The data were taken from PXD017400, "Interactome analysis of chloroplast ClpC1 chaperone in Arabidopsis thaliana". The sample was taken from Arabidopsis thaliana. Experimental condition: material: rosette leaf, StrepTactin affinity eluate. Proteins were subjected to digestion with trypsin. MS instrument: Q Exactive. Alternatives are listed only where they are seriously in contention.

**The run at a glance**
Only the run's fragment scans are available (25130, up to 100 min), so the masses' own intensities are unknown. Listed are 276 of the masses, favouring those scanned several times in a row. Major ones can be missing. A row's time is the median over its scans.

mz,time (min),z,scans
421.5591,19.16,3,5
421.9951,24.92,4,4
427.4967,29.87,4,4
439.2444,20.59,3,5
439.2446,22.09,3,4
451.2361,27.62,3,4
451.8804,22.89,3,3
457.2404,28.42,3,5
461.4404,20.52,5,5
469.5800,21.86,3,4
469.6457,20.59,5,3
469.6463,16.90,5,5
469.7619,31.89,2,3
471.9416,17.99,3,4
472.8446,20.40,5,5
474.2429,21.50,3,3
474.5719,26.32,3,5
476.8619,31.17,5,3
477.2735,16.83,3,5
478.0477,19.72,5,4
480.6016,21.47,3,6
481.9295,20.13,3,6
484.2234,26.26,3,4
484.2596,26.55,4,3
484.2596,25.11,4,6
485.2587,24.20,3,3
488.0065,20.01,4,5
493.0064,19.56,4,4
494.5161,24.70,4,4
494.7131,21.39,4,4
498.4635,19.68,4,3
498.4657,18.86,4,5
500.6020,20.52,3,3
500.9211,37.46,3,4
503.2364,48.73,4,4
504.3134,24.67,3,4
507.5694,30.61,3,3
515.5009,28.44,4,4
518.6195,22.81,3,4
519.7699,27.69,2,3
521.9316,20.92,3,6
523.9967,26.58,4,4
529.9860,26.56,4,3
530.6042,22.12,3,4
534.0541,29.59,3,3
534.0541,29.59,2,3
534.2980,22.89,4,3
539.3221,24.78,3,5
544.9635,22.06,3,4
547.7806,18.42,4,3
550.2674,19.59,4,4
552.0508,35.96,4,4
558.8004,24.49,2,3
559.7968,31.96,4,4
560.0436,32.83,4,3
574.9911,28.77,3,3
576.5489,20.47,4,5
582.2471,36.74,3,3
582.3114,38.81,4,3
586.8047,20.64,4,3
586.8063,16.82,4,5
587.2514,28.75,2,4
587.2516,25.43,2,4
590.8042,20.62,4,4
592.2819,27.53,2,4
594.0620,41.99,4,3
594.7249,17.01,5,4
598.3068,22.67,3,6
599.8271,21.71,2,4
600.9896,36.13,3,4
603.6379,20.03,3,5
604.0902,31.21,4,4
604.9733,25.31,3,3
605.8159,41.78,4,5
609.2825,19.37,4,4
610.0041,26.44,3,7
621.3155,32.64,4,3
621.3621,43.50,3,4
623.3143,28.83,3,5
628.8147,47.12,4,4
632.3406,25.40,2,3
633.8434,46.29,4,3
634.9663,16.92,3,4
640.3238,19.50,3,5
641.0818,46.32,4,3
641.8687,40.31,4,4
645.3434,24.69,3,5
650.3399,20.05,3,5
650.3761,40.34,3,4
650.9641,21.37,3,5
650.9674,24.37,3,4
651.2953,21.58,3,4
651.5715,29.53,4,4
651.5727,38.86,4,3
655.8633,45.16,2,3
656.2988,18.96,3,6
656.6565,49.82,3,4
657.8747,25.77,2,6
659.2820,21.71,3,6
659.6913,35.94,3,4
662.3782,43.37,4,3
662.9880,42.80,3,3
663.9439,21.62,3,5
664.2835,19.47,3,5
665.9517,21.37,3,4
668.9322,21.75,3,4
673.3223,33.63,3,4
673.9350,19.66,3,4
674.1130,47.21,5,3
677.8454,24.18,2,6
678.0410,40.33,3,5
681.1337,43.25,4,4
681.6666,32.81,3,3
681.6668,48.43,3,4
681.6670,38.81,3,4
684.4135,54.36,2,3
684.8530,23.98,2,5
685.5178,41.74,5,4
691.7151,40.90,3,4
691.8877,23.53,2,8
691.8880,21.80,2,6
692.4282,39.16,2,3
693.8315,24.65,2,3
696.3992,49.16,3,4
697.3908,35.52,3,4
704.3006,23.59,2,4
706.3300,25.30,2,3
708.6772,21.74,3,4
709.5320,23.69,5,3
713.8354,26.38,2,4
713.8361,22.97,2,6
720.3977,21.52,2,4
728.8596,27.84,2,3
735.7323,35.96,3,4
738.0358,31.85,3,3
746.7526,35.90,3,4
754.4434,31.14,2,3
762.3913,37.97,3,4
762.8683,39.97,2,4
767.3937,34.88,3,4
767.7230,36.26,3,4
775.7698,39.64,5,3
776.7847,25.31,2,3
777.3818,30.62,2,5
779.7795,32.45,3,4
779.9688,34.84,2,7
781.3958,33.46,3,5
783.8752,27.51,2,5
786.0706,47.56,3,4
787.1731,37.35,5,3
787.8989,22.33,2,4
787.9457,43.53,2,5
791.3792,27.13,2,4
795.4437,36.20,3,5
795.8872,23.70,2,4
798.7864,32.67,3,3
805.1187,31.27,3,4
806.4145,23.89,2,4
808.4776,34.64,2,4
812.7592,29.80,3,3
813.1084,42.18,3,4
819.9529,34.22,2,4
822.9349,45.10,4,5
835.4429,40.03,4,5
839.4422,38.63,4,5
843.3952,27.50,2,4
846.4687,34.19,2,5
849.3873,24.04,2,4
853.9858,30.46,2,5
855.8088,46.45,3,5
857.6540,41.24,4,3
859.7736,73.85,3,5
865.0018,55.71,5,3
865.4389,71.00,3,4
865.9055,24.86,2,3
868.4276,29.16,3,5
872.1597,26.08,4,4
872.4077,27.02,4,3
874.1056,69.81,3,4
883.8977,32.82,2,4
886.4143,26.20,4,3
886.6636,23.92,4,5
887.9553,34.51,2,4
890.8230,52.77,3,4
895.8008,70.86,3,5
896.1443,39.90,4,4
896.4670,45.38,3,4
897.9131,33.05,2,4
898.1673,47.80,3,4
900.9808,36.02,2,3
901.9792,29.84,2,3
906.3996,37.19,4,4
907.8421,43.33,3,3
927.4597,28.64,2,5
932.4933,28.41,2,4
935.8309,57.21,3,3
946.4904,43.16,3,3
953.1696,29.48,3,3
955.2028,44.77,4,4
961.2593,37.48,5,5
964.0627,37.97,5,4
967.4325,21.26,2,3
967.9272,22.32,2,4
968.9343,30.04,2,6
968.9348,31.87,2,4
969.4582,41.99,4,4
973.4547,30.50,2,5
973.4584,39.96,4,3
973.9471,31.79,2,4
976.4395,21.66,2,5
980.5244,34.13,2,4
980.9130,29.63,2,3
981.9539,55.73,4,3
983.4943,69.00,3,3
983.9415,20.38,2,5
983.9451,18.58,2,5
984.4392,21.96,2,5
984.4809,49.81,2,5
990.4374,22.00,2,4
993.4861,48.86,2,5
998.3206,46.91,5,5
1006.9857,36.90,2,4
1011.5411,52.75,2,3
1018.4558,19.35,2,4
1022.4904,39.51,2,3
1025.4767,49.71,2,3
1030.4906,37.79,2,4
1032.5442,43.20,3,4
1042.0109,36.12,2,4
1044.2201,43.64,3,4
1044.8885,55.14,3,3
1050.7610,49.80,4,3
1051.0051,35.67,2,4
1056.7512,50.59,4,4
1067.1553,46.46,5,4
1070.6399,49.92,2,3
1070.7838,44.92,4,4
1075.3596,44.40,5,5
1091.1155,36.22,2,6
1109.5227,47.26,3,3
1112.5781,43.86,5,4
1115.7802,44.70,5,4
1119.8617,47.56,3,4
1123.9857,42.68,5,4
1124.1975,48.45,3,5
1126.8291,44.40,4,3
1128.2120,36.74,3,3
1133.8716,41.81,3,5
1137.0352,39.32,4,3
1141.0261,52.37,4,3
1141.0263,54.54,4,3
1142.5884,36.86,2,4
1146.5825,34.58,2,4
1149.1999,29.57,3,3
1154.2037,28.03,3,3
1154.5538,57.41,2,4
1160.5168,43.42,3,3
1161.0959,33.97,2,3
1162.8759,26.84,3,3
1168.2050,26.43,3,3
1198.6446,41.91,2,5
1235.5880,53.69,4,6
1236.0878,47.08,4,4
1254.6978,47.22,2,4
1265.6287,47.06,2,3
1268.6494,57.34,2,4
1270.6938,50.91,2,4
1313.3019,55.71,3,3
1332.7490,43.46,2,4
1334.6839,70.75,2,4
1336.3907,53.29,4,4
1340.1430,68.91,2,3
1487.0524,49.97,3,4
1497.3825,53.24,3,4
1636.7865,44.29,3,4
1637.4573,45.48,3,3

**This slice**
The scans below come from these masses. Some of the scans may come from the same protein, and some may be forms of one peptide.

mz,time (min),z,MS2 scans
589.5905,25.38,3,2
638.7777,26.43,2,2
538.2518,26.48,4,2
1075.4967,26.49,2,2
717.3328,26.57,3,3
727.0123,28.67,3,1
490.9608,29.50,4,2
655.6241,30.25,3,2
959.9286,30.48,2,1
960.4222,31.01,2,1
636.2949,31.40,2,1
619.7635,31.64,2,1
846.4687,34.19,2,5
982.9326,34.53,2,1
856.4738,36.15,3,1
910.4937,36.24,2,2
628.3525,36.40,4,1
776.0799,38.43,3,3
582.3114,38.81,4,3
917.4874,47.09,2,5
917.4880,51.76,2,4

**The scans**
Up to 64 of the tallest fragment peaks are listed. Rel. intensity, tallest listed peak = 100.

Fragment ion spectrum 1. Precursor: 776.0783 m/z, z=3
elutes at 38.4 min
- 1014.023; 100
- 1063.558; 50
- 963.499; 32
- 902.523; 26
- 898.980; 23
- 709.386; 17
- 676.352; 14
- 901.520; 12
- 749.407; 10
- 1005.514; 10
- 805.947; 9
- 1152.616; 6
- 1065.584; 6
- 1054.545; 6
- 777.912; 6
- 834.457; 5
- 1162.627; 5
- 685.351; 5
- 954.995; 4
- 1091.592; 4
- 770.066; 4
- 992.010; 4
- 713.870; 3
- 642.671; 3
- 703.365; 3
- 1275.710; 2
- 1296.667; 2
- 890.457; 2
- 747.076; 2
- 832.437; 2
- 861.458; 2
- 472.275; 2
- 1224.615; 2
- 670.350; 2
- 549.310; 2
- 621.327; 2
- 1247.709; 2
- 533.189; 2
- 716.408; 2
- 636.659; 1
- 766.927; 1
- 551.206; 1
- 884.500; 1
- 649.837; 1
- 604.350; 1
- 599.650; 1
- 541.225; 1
Likeliest peptide: SLVTEELKQYFRPE(cam)FLNR (prob. 0.45); else SLVTEELK(cam)QYFRPEFLNR (prob. 0.20); else SLVTEE(cam)LKQYFRPEFLNR (prob. 0.05)
The site of the modification is ambiguous.
Protein: Chaperone protein ClpC1, chloroplastic (CLPC1, Q9FI56) (or a close relative), if the peptide is right
Assignments, taking the likeliest candidate: y4 549.310, y6 832.437, y9^2 649.837, y10^2 713.870, y11^2 777.912, y12^2 834.457, y13^2 898.980, y14^2 963.499, y15^2 1014.023, y15^3 676.352, y16^2 1063.558, y13-17^2 890.457, y14-17^2 954.995, y15-17^2 1005.514, y16-18^2 1054.545

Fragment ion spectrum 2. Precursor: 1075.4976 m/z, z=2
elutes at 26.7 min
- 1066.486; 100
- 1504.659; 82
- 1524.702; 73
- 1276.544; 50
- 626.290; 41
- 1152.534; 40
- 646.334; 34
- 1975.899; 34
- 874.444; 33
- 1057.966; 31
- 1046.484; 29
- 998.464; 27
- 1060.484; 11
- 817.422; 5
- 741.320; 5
Likeliest peptide: (cam)-RIGFDLDYDEKDSSYNR (prob. 0.25); else RIGFD(cam)LDYDEKDSSYNR (prob. 0.10)
The site of the modification is ambiguous.
Protein: Chaperone protein ClpC1, chloroplastic (CLPC1, Q9FI56), if the peptide is right
Assignments, taking the likeliest candidate: y5 626.290, y6 741.320, y8 998.464, y10 1276.544, y12 1504.659, b5 646.334, b7 874.444, b9 1152.534, b12 1524.702, precursor-18^2 1066.486

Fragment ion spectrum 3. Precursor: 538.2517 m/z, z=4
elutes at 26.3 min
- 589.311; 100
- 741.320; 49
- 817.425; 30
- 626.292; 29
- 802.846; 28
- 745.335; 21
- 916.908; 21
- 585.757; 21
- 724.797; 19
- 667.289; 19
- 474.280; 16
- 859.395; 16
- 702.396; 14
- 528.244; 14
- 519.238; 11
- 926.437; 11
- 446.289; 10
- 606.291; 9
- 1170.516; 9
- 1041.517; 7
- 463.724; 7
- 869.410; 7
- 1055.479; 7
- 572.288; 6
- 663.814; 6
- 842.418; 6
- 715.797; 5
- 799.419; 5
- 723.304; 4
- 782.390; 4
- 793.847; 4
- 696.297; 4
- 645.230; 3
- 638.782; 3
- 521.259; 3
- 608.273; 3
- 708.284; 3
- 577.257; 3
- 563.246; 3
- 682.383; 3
Likeliest peptide: RIGFDLDYDEK(cam)DSSYNR (prob. 0.70)
Protein: Chaperone protein ClpC1, chloroplastic (CLPC1, Q9FI56), if the peptide is right
Assignments: y5 626.292, y6 741.320, y7 926.437, y7^2 463.724, y8 1055.479, y8^2 528.244, y9 1170.516, y9^2 585.757, y10^2 667.289, y11^2 724.797, b4 474.280, b5 589.311, b6 702.396, b7 817.425, y6-18 723.304, y8-18^2 519.238, y11-18^2 715.797, b5-17 572.288, b7-18 799.419, a4 446.289

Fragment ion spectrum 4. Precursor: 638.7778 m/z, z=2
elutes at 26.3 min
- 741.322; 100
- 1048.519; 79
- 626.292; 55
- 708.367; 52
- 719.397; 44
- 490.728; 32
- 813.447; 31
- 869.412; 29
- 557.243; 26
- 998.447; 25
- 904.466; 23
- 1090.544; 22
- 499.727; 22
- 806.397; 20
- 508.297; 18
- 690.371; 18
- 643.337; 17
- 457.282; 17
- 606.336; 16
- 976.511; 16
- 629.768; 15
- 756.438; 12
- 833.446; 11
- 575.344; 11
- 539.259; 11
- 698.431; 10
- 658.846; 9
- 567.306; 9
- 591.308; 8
Likeliest peptide: YDEKDSSYNR (prob. 0.99)
Protein: Chaperone protein ClpC1, chloroplastic (CLPC1, Q9FI56)
Assignments: y4 539.259, y5 626.292, y6 741.322, y7 869.412, y8 998.447, y8^2 499.727, y9^2 557.243, y8-18^2 490.728, precursor-18^2 629.768

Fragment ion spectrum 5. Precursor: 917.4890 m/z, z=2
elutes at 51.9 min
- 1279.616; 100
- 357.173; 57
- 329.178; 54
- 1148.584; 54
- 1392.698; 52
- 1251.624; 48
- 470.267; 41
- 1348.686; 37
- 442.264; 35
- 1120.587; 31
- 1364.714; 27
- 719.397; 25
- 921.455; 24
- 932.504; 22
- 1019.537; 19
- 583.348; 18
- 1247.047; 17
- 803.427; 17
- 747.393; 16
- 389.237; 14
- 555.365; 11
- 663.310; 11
Likeliest peptide: (fo)-NTLLIMTSNVGSSVIEK (prob. 0.70); else NT(fo)LLIMTSNVGSSVIEK (prob. 0.10)
The site of the modification is ambiguous.
Protein: Chaperone protein ClpC1, chloroplastic (CLPC1, Q9FI56) (or a close relative), if the peptide is right
Assignments, taking the likeliest candidate: y3 389.237, y7 719.397, y9 932.504, y10 1019.537, y11 1120.587, y12 1251.624, y13 1364.714, b3 357.173, b4 470.267, b5 583.348, a3 329.178, a4 442.264

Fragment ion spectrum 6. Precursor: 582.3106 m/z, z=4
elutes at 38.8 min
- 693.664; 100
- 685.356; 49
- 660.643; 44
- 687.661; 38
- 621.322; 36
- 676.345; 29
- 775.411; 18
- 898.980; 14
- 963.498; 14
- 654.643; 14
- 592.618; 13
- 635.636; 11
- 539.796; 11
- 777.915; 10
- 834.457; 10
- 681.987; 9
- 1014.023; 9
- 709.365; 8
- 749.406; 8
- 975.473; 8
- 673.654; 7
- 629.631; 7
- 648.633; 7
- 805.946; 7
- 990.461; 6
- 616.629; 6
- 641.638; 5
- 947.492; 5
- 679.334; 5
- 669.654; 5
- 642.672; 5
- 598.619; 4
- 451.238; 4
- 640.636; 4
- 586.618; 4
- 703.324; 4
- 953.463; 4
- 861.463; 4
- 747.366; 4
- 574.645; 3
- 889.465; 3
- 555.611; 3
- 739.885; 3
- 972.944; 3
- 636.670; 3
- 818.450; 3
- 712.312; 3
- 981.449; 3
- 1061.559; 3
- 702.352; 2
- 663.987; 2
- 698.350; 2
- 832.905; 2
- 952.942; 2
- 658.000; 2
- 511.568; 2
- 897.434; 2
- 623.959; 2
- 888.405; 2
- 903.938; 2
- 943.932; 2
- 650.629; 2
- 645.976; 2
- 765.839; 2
Likeliest peptide: SLVTEELK(cam)QYFRPEFLNR (prob. 0.55); else SLVTEE(cam)LKQYFRPEFLNR (prob. 0.20)
The site of the modification is ambiguous.
Protein: Chaperone protein ClpC1, chloroplastic (CLPC1, Q9FI56) (or a close relative), if the peptide is right
Assignments, taking the likeliest candidate: y6 775.411, y8^2 539.796, y9^2 621.322, y10^2 685.356, y11^2 777.915, y12^2 834.457, y13^2 898.980, y14^2 963.498, y14^3 642.672, y15^2 1014.023, y15^3 676.345, y16^3 709.365, b14^2 889.465, y8-17 1061.559

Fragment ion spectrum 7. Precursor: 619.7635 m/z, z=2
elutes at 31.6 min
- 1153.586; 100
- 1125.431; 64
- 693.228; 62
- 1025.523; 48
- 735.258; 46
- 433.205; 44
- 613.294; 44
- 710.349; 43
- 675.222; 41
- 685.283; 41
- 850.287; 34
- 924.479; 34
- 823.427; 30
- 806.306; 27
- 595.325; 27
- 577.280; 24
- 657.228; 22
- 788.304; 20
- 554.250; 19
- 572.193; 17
Likeliest peptide: IGFDLDYDEK, carrying an aluminium ion in place of three protons (+23.958 Da) at an undetermined site (prob. 0.40)
Protein: Chaperone protein ClpC1, chloroplastic (CLPC1, Q9FI56), if the peptide is right
Assignments: y4 554.250, y5 693.228, y6 806.306, y9 1125.431, b4 433.205, b6 685.283, y5-18 675.222, y6-18 788.304

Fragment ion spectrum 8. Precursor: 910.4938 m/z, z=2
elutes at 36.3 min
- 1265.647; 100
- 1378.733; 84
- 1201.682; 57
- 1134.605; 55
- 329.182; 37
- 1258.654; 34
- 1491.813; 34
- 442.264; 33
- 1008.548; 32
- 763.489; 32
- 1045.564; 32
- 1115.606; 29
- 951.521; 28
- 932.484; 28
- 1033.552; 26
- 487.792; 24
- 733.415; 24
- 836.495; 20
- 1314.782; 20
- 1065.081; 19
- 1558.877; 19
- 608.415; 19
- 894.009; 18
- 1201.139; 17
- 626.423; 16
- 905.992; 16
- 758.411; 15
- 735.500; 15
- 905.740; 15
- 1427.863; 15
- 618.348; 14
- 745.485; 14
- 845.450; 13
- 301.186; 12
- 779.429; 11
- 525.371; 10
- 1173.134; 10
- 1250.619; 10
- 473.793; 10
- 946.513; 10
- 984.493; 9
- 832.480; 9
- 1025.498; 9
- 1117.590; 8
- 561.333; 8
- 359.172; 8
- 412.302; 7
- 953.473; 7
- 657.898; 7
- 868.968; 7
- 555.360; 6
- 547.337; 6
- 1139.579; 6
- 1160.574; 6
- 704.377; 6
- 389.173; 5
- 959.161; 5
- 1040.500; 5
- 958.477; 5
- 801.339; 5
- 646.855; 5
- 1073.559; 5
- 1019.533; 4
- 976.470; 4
Likeliest peptide: NTLLIMTSNVGSSVIE(me)K (prob. 0.75); else NTLLIMTSNVGSSVIEK(me) (prob. 0.10)
The site of the modification is ambiguous.
Protein: Chaperone protein ClpC1, chloroplastic (CLPC1, Q9FI56) (or a close relative), if the peptide is right
Assignments, taking the likeliest candidate: y7 733.415, y8 832.480, y9 946.513, y10 1033.552, y11 1134.605, y12 1265.647, y13 1378.733, y14 1491.813, b3 329.182, b4 442.264, b5 555.360, y11-17 1117.590, a3 301.186

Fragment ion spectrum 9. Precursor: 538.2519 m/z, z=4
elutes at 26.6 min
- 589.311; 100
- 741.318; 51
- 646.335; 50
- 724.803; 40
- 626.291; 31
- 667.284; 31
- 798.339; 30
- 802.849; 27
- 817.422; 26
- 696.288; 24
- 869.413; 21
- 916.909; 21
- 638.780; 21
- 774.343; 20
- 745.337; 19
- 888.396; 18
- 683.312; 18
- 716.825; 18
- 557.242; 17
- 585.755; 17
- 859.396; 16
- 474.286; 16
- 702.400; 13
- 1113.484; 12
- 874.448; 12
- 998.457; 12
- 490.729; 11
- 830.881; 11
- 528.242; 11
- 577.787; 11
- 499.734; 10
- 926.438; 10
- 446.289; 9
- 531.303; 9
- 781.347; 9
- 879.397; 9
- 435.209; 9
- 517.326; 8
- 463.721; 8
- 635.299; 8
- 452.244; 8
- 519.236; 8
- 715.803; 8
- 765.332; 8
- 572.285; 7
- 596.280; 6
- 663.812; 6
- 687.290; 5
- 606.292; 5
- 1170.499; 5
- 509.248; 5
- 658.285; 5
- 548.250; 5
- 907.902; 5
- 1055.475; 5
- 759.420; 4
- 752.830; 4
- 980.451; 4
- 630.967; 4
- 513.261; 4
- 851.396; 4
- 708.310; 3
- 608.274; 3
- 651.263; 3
Likeliest peptide: unassigned

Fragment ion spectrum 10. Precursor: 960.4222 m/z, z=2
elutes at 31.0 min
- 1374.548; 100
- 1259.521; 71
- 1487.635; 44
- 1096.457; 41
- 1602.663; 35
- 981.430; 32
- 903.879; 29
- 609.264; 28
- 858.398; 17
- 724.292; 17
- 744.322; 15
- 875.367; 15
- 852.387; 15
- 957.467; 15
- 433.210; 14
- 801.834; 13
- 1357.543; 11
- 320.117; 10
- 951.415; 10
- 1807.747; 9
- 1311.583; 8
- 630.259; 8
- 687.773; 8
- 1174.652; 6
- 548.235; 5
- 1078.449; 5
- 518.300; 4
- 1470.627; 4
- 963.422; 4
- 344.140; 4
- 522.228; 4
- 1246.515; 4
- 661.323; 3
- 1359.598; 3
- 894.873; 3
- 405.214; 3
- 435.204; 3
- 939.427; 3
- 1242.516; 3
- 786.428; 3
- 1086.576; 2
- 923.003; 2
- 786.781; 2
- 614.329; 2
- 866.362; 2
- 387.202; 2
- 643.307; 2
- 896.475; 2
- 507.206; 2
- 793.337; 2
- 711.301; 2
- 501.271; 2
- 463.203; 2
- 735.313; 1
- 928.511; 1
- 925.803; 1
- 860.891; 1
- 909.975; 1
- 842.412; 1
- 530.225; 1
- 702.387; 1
Likeliest peptide: IGFDLDYDEKDSSYN(-nh3)R (prob. 0.70)
Protein: Chaperone protein ClpC1, chloroplastic (CLPC1, Q9FI56), if the peptide is right
Assignments: y3 435.204, y4 522.228, y5 609.264, y6 724.292, y7 852.387, y8 981.430, y9 1096.457, y10 1259.521, y10^2 630.259, y11 1374.548, y11^2 687.773, y12 1487.635, y12^2 744.322, y13 1602.663, y13^2 801.834, y14^2 875.367, y15^2 903.879, b4 433.210, b6 661.323, b11 1311.583, y8-18 963.422, y9-18 1078.449, y12-18^2 735.313, y14-18^2 866.362, y15-18^2 894.873, b6-18 643.307, a4 405.214, precursor-18^2 951.415

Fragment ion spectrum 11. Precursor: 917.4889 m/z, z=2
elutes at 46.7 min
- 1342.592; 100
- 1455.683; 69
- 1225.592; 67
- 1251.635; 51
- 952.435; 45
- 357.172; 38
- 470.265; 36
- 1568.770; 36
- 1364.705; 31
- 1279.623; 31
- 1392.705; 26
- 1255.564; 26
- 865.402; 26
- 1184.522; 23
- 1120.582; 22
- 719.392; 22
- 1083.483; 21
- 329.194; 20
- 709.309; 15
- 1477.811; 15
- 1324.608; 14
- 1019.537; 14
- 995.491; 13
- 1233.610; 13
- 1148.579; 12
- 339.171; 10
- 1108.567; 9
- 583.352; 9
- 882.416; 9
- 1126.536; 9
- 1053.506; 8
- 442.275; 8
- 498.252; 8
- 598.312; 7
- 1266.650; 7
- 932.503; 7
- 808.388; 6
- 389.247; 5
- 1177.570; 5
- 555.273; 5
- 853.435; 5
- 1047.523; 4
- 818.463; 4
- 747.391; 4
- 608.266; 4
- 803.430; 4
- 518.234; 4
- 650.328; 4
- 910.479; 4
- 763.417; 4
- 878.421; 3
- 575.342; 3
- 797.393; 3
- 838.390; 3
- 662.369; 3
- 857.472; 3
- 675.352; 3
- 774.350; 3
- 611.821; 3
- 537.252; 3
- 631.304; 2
Likeliest peptide: (fo)-NTLLIMTSNVGSSVIEK (prob. 0.85)
Protein: Chaperone protein ClpC1, chloroplastic (CLPC1, Q9FI56) (or a close relative)
Assignments: y3 389.247, y5 575.342, y6 662.369, y7 719.392, y8 818.463, y9 932.503, y10 1019.537, y11 1120.582, y12 1251.635, y13 1364.705, y14 1477.811, b3 357.172, b4 470.265, b5 583.352, y12-18 1233.610, b3-18 339.171

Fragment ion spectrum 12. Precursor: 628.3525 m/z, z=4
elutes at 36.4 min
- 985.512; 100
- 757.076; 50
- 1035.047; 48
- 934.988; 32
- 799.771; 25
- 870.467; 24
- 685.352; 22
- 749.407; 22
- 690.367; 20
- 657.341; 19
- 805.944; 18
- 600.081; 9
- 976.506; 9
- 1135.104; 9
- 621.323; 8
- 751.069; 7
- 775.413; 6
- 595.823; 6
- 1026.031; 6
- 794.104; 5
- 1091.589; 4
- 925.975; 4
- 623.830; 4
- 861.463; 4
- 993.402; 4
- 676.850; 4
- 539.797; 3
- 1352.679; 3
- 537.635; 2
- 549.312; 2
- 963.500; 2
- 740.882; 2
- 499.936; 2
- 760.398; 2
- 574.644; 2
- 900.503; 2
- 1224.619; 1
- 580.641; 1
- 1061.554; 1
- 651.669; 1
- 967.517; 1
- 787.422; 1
Likeliest peptide: IKSLVTEELKQYFRPEFLNR (prob. 0.99)
Protein: Chaperone protein ClpC1, chloroplastic (CLPC1, Q9FI56) (or a close relative)
Assignments: y4 549.312, y6 775.413, y8^2 539.797, y9^2 621.323, y10^2 685.352, y11^2 749.407, y11^3 499.936, y12^2 805.944, y12^3 537.635, y13^2 870.467, y13^3 580.641, y14^2 934.988, y15^2 985.512, y15^3 657.341, y16^2 1035.047, y16^3 690.367, y17^2 1091.589, y18^2 1135.104, y18^3 757.076, y19^3 799.771, y19^4 600.081, b8 900.503, y8-17 1061.554, y9-17 1224.619, y10-17 1352.679, y10-17^2 676.850, y11-17^2 740.882, y13-18^2 861.463, y14-18^2 925.975, y15-18^2 976.506, y16-18^2 1026.031

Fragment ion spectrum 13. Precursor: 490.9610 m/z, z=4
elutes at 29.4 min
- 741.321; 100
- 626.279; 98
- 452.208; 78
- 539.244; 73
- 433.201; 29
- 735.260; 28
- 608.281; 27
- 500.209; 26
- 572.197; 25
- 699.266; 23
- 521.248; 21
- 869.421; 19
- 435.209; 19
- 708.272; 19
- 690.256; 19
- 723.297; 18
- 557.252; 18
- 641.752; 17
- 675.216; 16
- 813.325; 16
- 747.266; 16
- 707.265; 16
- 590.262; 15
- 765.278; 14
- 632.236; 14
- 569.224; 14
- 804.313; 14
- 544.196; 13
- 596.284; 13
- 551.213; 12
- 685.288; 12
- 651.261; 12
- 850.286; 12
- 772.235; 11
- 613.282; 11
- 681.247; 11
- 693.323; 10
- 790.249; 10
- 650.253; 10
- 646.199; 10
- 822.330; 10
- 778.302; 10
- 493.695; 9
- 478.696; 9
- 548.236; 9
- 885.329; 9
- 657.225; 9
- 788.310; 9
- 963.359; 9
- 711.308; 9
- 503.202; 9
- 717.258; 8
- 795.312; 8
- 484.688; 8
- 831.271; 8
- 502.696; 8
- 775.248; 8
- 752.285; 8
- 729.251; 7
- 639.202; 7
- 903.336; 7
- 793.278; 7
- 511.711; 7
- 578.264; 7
Relative to scan 4, the neutral mass is about 684.27 Da heavier. Recurring here: that scan's y5, y6, y7 and y9^2.
Likeliest peptide: IGFDLDYDEKDSSYNR, carrying an aluminium ion in place of three protons (+23.958 Da) at an undetermined site (prob. 0.90)
Protein: Chaperone protein ClpC1, chloroplastic (CLPC1, Q9FI56)
Assignments: y5 626.279, y6 741.321, y7 869.421, y7^2 435.209, y9^2 557.252, y11^2 708.272, y13^2 822.330, b4 433.201, b6 685.288, b8 963.359, y4-18 521.248, y5-18 608.281, y6-18 723.297, y9-18^2 548.236, y11-18^2 699.266, y13-18^2 813.325, b15-17^2 885.329

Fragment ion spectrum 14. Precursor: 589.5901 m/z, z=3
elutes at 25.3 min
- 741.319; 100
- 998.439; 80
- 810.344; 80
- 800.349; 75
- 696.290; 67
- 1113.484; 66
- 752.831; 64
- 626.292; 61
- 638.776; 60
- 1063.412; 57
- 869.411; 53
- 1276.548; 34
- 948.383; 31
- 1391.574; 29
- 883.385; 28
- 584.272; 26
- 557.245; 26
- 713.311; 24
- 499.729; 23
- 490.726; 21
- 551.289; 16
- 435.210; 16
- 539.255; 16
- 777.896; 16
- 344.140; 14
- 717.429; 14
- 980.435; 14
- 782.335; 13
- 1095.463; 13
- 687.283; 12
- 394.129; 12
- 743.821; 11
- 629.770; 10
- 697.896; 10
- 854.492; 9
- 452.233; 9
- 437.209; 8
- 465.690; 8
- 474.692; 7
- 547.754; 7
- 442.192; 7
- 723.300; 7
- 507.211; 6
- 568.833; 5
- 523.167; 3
Against scan 4, this peptide measures about 490.21 Da heavier. Recurring here: scan 4's y4, y5, y6, y7, y8^2 and y9^2.
Likeliest peptide: FDLDYDEKDSSYNR (prob. 0.99)
Protein: Chaperone protein ClpC1, chloroplastic (CLPC1, Q9FI56)
Assignments: y4 539.255, y5 626.292, y6 741.319, y7 869.411, y7^2 435.210, y8^2 499.729, y9 1113.484, y9^2 557.245, y10 1276.548, y10^2 638.776, y11 1391.574, y11^2 696.290, y12^2 752.831, y13^2 810.344, y6-18 723.300, y8-18 980.435, y8-18^2 490.726, y9-18 1095.463, y10-18^2 629.770, y11-18^2 687.283, y12-18^2 743.821, internal DLDY 507.211, internal DYDE 523.167

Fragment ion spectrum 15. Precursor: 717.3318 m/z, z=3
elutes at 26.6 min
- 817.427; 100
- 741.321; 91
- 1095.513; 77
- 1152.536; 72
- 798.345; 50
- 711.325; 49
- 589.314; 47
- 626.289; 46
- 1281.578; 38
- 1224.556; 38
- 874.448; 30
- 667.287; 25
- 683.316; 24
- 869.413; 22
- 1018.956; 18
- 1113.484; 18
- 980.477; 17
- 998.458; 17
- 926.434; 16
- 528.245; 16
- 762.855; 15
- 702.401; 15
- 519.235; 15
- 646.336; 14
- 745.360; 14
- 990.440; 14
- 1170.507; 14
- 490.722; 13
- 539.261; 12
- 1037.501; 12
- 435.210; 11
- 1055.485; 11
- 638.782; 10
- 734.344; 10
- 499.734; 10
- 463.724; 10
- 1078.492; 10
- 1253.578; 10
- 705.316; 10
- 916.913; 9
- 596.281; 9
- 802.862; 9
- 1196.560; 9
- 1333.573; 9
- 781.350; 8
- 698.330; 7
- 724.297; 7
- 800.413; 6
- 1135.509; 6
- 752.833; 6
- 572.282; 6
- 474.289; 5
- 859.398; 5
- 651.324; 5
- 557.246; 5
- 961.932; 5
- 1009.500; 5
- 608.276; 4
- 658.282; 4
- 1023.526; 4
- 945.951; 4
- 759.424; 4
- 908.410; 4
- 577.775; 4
Likeliest peptide: RIGFDLDYDEK(cam)DSSYNR (prob. 0.45); else RIGFDLDYD(cam)EKDSSYNR (prob. 0.15); else RIGFDLDYDE(cam)KDSSYNR (prob. 0.05)
The site of the modification is ambiguous.
Protein: Chaperone protein ClpC1, chloroplastic (CLPC1, Q9FI56), if the peptide is right
Assignments, taking the likeliest candidate: y4 539.261, y5 626.289, y6 741.321, y7 926.434, y7^2 463.724, y8 1055.485, y8^2 528.245, y9 1170.507, y10 1333.573, y10^2 667.287, y12^2 781.350, b4 474.289, b5 589.314, b6 702.401, b7 817.427, b8 980.477, b9 1095.513, b10 1224.556, b12^2 762.855, y5-18 608.276, y6-17 724.297, y7-18 908.410, y8-18^2 519.235, y10-18^2 658.282, b5-17 572.282, b7-17 800.413, b9-17 1078.492, a10 1196.560, precursor-18^3 711.325

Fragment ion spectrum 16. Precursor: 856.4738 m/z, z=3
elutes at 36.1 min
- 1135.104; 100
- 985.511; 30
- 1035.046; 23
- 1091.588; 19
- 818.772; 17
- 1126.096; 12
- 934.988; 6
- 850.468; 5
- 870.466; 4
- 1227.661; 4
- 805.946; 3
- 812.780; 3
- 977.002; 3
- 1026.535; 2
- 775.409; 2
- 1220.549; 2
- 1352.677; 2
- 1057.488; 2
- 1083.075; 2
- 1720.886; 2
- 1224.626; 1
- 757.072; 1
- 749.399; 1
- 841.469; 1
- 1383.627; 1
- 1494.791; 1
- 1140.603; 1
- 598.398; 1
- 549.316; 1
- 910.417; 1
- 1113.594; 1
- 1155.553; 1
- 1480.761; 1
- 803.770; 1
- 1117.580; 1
Relative to scan 12, this peptide measures about 57.02 Da heavier. The peaks in common include scan 12's y12^2, y13^2, y14^2, y15^2, y16^2, y17^2, y18^2 and y18^3. Shifted by that mass, divided by the ion's charge: scan 12's y19^3 to 818.772.
Likeliest peptide: IK(cam)SLVTEELKQYFRPEFLNR (prob. 0.85)
Protein: Chaperone protein ClpC1, chloroplastic (CLPC1, Q9FI56) (or a close relative)
Assignments: y4 549.316, y6 775.409, y11^2 749.399, y12^2 805.946, y13^2 870.466, y14^2 934.988, y15^2 985.511, y16^2 1035.046, y17^2 1091.588, y18^2 1135.104, y18^3 757.072, y19^2 1227.661, y19^3 818.772, b5 598.398, y9-17 1224.626, y10-17 1352.677, y11-17 1480.761, y15-17^2 977.002, y16-17^2 1026.535, y17-17^2 1083.075, y18-18^2 1126.096, precursor-18^3 850.468

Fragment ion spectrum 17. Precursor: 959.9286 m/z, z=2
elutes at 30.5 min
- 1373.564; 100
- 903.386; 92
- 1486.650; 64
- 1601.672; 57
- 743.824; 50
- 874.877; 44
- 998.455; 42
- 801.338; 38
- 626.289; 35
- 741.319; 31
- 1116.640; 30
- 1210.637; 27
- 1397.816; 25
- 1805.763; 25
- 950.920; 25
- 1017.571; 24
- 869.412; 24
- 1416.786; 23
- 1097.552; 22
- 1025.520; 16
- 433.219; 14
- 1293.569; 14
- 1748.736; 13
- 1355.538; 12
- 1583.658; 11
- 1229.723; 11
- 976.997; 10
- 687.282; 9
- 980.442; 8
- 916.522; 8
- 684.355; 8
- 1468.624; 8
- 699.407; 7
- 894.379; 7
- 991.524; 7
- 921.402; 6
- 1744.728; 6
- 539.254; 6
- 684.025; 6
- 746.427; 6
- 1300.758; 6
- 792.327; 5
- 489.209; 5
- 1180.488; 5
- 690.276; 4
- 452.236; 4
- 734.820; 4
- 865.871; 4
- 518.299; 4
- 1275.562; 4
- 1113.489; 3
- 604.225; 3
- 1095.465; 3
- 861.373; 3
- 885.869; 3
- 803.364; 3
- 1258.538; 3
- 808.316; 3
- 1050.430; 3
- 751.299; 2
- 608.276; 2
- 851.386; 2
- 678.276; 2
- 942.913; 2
Against scan 13, the neutral mass is about 41.97 Da lighter. The peaks in common include that scan's y5, y6 and y7. Moved by the same mass, divided by the ion's charge: scan 13's b8 to 921.402, y11^2 to 687.282, y13^2 to 801.338.
Likeliest peptide: IGFDLD(-h2o)YDEKDSSYNR (prob. 0.65); else IGFDLDYD(-h2o)EKDSSYNR (prob. 0.25)
The site of the modification is ambiguous.
Protein: Chaperone protein ClpC1, chloroplastic (CLPC1, Q9FI56)
Assignments, taking the likeliest candidate: y4 539.254, y5 626.289, y6 741.319, y7 869.412, y8 998.455, y9 1113.489, y11 1373.564, y11^2 687.282, y12 1486.650, y12^2 743.824, y13 1601.672, y13^2 801.338, y14 1748.736, y14^2 874.877, y15 1805.763, y15^2 903.386, b8 921.402, b9 1050.430, b11 1293.569, b15 1744.728, y5-18 608.276, y8-18 980.442, y9-18 1095.465, y10-18 1258.538, y11-18 1355.538, y11-18^2 678.276, y12-18 1468.624, y12-18^2 734.820, y13-18 1583.658, y13-18^2 792.327, y14-18^2 865.871, y15-18^2 894.379, b11-18 1275.562, precursor-18^2 950.920

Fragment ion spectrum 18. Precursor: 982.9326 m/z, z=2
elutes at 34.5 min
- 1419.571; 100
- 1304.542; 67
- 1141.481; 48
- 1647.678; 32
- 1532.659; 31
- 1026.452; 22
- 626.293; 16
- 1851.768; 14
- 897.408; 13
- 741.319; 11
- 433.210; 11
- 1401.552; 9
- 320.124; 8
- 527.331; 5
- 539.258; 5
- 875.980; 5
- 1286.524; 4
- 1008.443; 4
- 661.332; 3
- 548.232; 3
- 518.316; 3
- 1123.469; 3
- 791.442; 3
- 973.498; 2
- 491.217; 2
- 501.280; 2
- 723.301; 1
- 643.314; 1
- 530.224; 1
Compared with scan 13, this peptide measures about 4.04 Da heavier. The peaks in common include scan 13's b4, y5 and y6.
Likeliest peptide: IGFDLDYDEK(fo)DSSYNR (prob. 0.90)
Protein: Chaperone protein ClpC1, chloroplastic (CLPC1, Q9FI56)
Assignments: y4 539.258, y5 626.293, y6 741.319, y7 897.408, y8 1026.452, y9 1141.481, y10 1304.542, y11 1419.571, y12 1532.659, y13 1647.678, y15 1851.768, b4 433.210, y6-18 723.301, y8-18 1008.443, y9-18 1123.469, y10-18 1286.524, y11-18 1401.552, b6-18 643.314, internal GFD 320.124, internal FDLD 491.217

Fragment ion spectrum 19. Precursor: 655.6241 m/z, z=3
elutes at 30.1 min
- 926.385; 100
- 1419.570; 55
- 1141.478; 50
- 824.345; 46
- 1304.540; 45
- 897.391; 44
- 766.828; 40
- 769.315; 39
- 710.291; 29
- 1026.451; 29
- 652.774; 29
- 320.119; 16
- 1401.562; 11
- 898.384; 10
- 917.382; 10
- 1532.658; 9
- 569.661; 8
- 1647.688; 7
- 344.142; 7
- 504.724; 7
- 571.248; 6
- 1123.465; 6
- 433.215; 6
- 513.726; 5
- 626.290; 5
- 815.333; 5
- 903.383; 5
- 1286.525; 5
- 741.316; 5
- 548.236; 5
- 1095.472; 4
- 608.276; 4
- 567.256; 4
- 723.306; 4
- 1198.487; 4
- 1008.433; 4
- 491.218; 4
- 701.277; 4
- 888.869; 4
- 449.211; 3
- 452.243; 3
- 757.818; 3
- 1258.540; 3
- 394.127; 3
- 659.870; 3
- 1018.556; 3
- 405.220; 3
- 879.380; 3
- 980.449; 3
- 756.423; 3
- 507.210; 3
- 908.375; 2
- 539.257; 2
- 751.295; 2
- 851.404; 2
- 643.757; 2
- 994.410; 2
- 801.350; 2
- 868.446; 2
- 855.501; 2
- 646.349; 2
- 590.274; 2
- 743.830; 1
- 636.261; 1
Likeliest peptide: IGFDLDYDEKDSS(fo)YNR (prob. 0.25); else IGFDLDYDEKDS(fo)SYNR (prob. 0.15)
The site of the modification is ambiguous.
Protein: Chaperone protein ClpC1, chloroplastic (CLPC1, Q9FI56), if the peptide is right
Assignments, taking the likeliest candidate: y4 567.256, y6 769.315, y7^2 449.211, y8 1026.451, y8^2 513.726, y9 1141.478, y9^2 571.248, y10 1304.540, y10^2 652.774, y11 1419.570, y11^2 710.291, y12 1532.658, y12^2 766.828, y13 1647.688, y13^2 824.345, y15^2 926.385, b4 433.215, y6-18 751.295, y8-18 1008.433, y8-18^2 504.724, y9-18 1123.465, y10-18 1286.525, y10-18^2 643.757, y11-18 1401.562, y11-18^2 701.277, y12-18^2 757.818, y13-18^2 815.333, y14-18^2 888.869, y15-18^2 917.382, b10-17^2 590.274, internal DYD 394.127, internal FDLD 491.218, internal DLDY 507.210

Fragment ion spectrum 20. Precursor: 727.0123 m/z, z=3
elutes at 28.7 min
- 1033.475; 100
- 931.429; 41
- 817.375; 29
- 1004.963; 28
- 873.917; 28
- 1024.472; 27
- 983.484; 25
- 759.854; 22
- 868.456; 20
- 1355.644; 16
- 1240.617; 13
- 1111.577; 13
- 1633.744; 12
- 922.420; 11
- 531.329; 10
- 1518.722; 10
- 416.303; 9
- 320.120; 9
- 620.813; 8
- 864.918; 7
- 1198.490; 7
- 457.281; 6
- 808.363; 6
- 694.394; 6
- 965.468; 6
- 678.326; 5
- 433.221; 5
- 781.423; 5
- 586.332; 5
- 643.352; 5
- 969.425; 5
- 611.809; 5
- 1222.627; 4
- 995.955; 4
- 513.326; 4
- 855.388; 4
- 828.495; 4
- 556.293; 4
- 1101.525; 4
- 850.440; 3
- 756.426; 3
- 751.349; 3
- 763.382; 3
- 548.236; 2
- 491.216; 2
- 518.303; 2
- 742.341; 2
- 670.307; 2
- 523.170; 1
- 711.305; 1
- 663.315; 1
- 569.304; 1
Relative to scan 18, this peptide measures about 214.16 Da heavier. Shifted by that mass: scan 18's y7 to 1111.577 (y9 here), y8 to 1240.617 (y10 here), y9 to 1355.644 (y11 here), y10 to 1518.722 (y12 here), y11 to 1633.744 (y13 here).
Likeliest peptide: IGFDLDYDEKDSSYN(deam)RIK (prob. 0.98)
Protein: Chaperone protein ClpC1, chloroplastic (CLPC1, Q9FI56)
Assignments: y3 416.303, y4 531.329, y5 694.394, y6 781.423, y7 868.456, y8 983.484, y9 1111.577, y9^2 556.293, y10 1240.617, y10^2 620.813, y11 1355.644, y11^2 678.326, y12 1518.722, y12^2 759.854, y13 1633.744, y13^2 817.375, y14^2 873.917, y15^2 931.429, y16^2 1004.963, y17^2 1033.475, y7-18 850.440, y8-18 965.468, y10-18^2 611.809, y12-17^2 751.349, y13-18^2 808.363, y14-18^2 864.918, y15-18^2 922.420, y16-18^2 995.955, y17-18^2 1024.472, internal FDLD 491.216, internal DYDE 523.170

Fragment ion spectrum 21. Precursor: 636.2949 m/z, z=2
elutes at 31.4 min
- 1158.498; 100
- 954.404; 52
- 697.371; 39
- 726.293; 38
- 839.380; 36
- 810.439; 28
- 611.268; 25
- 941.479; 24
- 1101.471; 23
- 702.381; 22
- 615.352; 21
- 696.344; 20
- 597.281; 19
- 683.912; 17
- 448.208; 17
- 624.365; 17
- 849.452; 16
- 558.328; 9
Likeliest peptide: IGFDLDYDE(cam)K (prob. 0.35); else IGFDLDYD(cam)EK (prob. 0.30); else IGFDLDYDEK(cam) (prob. 0.10)
The site of the modification is ambiguous.
Protein: Chaperone protein ClpC1, chloroplastic (CLPC1, Q9FI56), if the peptide is right
Assignments, taking the likeliest candidate: y3 448.208, y4 611.268, y5 726.293, y6 839.380, y7 954.404, y8 1101.471, y9 1158.498

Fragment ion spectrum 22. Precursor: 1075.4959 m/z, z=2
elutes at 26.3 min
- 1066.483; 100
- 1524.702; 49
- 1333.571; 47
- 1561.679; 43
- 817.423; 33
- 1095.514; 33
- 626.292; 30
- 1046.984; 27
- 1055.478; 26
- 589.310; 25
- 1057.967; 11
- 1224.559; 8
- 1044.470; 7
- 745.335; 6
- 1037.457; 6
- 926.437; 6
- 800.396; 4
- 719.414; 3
Likeliest peptide: RIGFDLDYDEK(cam)DSSYNR (prob. 0.30); else RIGFDLDYDEKD(cam)SSYNR (prob. 0.10)
The site of the modification is ambiguous.
Protein: Chaperone protein ClpC1, chloroplastic (CLPC1, Q9FI56), if the peptide is right
Assignments, taking the likeliest candidate: y5 626.292, y7 926.437, y8 1055.478, y10 1333.571, y12 1561.679, b5 589.310, b7 817.423, b9 1095.514, b10 1224.559, b12 1524.702, b7-17 800.396, precursor-18^2 1066.483

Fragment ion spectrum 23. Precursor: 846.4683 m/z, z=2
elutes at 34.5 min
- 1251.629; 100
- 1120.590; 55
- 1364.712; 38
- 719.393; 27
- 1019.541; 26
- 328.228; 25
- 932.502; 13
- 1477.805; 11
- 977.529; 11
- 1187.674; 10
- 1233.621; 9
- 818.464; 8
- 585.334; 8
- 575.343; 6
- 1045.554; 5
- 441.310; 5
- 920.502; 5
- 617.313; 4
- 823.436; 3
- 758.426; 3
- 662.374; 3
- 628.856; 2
Against scan 11, the neutral mass is about 142.04 Da lighter. Shared peaks include that scan's y7, y8, y9, y10, y11, y12, y13 and y14. Moved by the same mass: scan 11's b4 to 328.228 (b3 here), b5 to 441.310 (b4 here).
Likeliest peptide: TLLIMTSNVGSSVIEK (prob. 0.99)
Protein: Chaperone protein ClpC1, chloroplastic (CLPC1, Q9FI56) (or a close relative)
Assignments: y5 575.343, y6 662.374, y7 719.393, y8 818.464, y9 932.502, y10 1019.541, y11 1120.590, y12 1251.629, y13 1364.712, y14 1477.805, b3 328.228, b4 441.310, y12-18 1233.621, y12-18^2 617.313

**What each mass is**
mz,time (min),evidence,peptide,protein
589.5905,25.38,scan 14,FDLDYDEKDSSYNR,CLPC1
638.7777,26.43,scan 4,YDEKDSSYNR,CLPC1
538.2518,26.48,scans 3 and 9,RIGFDLDYDEK(cam)DSSYNR (uncertain),"CLPC1, if the peptide is right"
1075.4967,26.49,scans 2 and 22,RIGFDLDYDEK(cam)DSSYNR (only a guess),"CLPC1, if the peptide is right"
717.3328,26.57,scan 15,RIGFDLDYDEK(cam)DSSYNR (only a guess),"CLPC1, if the peptide is right"
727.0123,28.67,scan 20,IGFDLDYDEKDSSYN(deam)RIK,CLPC1
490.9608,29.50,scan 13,IGFDLDYDEKDSSYNR with an aluminium ion in place of three protons (+23.958 Da) (unlocalised),CLPC1
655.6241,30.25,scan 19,IGFDLDYDEKDSS(fo)YNR (only a guess),"CLPC1, if the peptide is right"
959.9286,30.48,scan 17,IGFDLD(-h2o)YDEKDSSYNR (site uncertain),CLPC1
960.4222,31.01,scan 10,IGFDLDYDEKDSSYN(-nh3)R (uncertain),"CLPC1, if the peptide is right"
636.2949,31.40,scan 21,IGFDLDYDE(cam)K (only a guess),"CLPC1, if the peptide is right"
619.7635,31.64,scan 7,"IGFDLDYDEK plus an aluminium ion in place of three protons (+23.958 Da), site not determined (only a guess)","CLPC1, if the peptide is right"
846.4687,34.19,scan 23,TLLIMTSNVGSSVIEK,CLPC1 (or a close relative)
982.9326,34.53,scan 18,IGFDLDYDEK(fo)DSSYNR,CLPC1
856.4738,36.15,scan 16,IK(cam)SLVTEELKQYFRPEFLNR,CLPC1 (or a close relative)
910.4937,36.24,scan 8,NTLLIMTSNVGSSVIE(me)K (uncertain),"CLPC1 (or a close relative), if the peptide is right"
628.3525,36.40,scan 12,IKSLVTEELKQYFRPEFLNR,CLPC1 (or a close relative)
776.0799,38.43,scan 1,SLVTEELKQYFRPE(cam)FLNR (only a guess),"CLPC1 (or a close relative), if the peptide is right"
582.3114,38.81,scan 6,SLVTEELK(cam)QYFRPEFLNR (uncertain),"CLPC1 (or a close relative), if the peptide is right"
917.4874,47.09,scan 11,(fo)-NTLLIMTSNVGSSVIEK,CLPC1 (or a close relative)
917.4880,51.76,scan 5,(fo)-NTLLIMTSNVGSSVIEK (uncertain),"CLPC1 (or a close relative), if the peptide is right"

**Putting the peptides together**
- Scans 4, 11, 12, 13, 14, 16, 17, 18, 20 and 23: 7 peptides of Chaperone protein ClpC1, chloroplastic (CLPC1, Q9FI56). These scans cover residues 751-767 and 772-807 of its 929 residues. 3 of the peptides could also come from a close relative. Scans 1, 2, 3, 5, 6, 7, 8, 10, 15, 19, 21 and 22 may belong here too.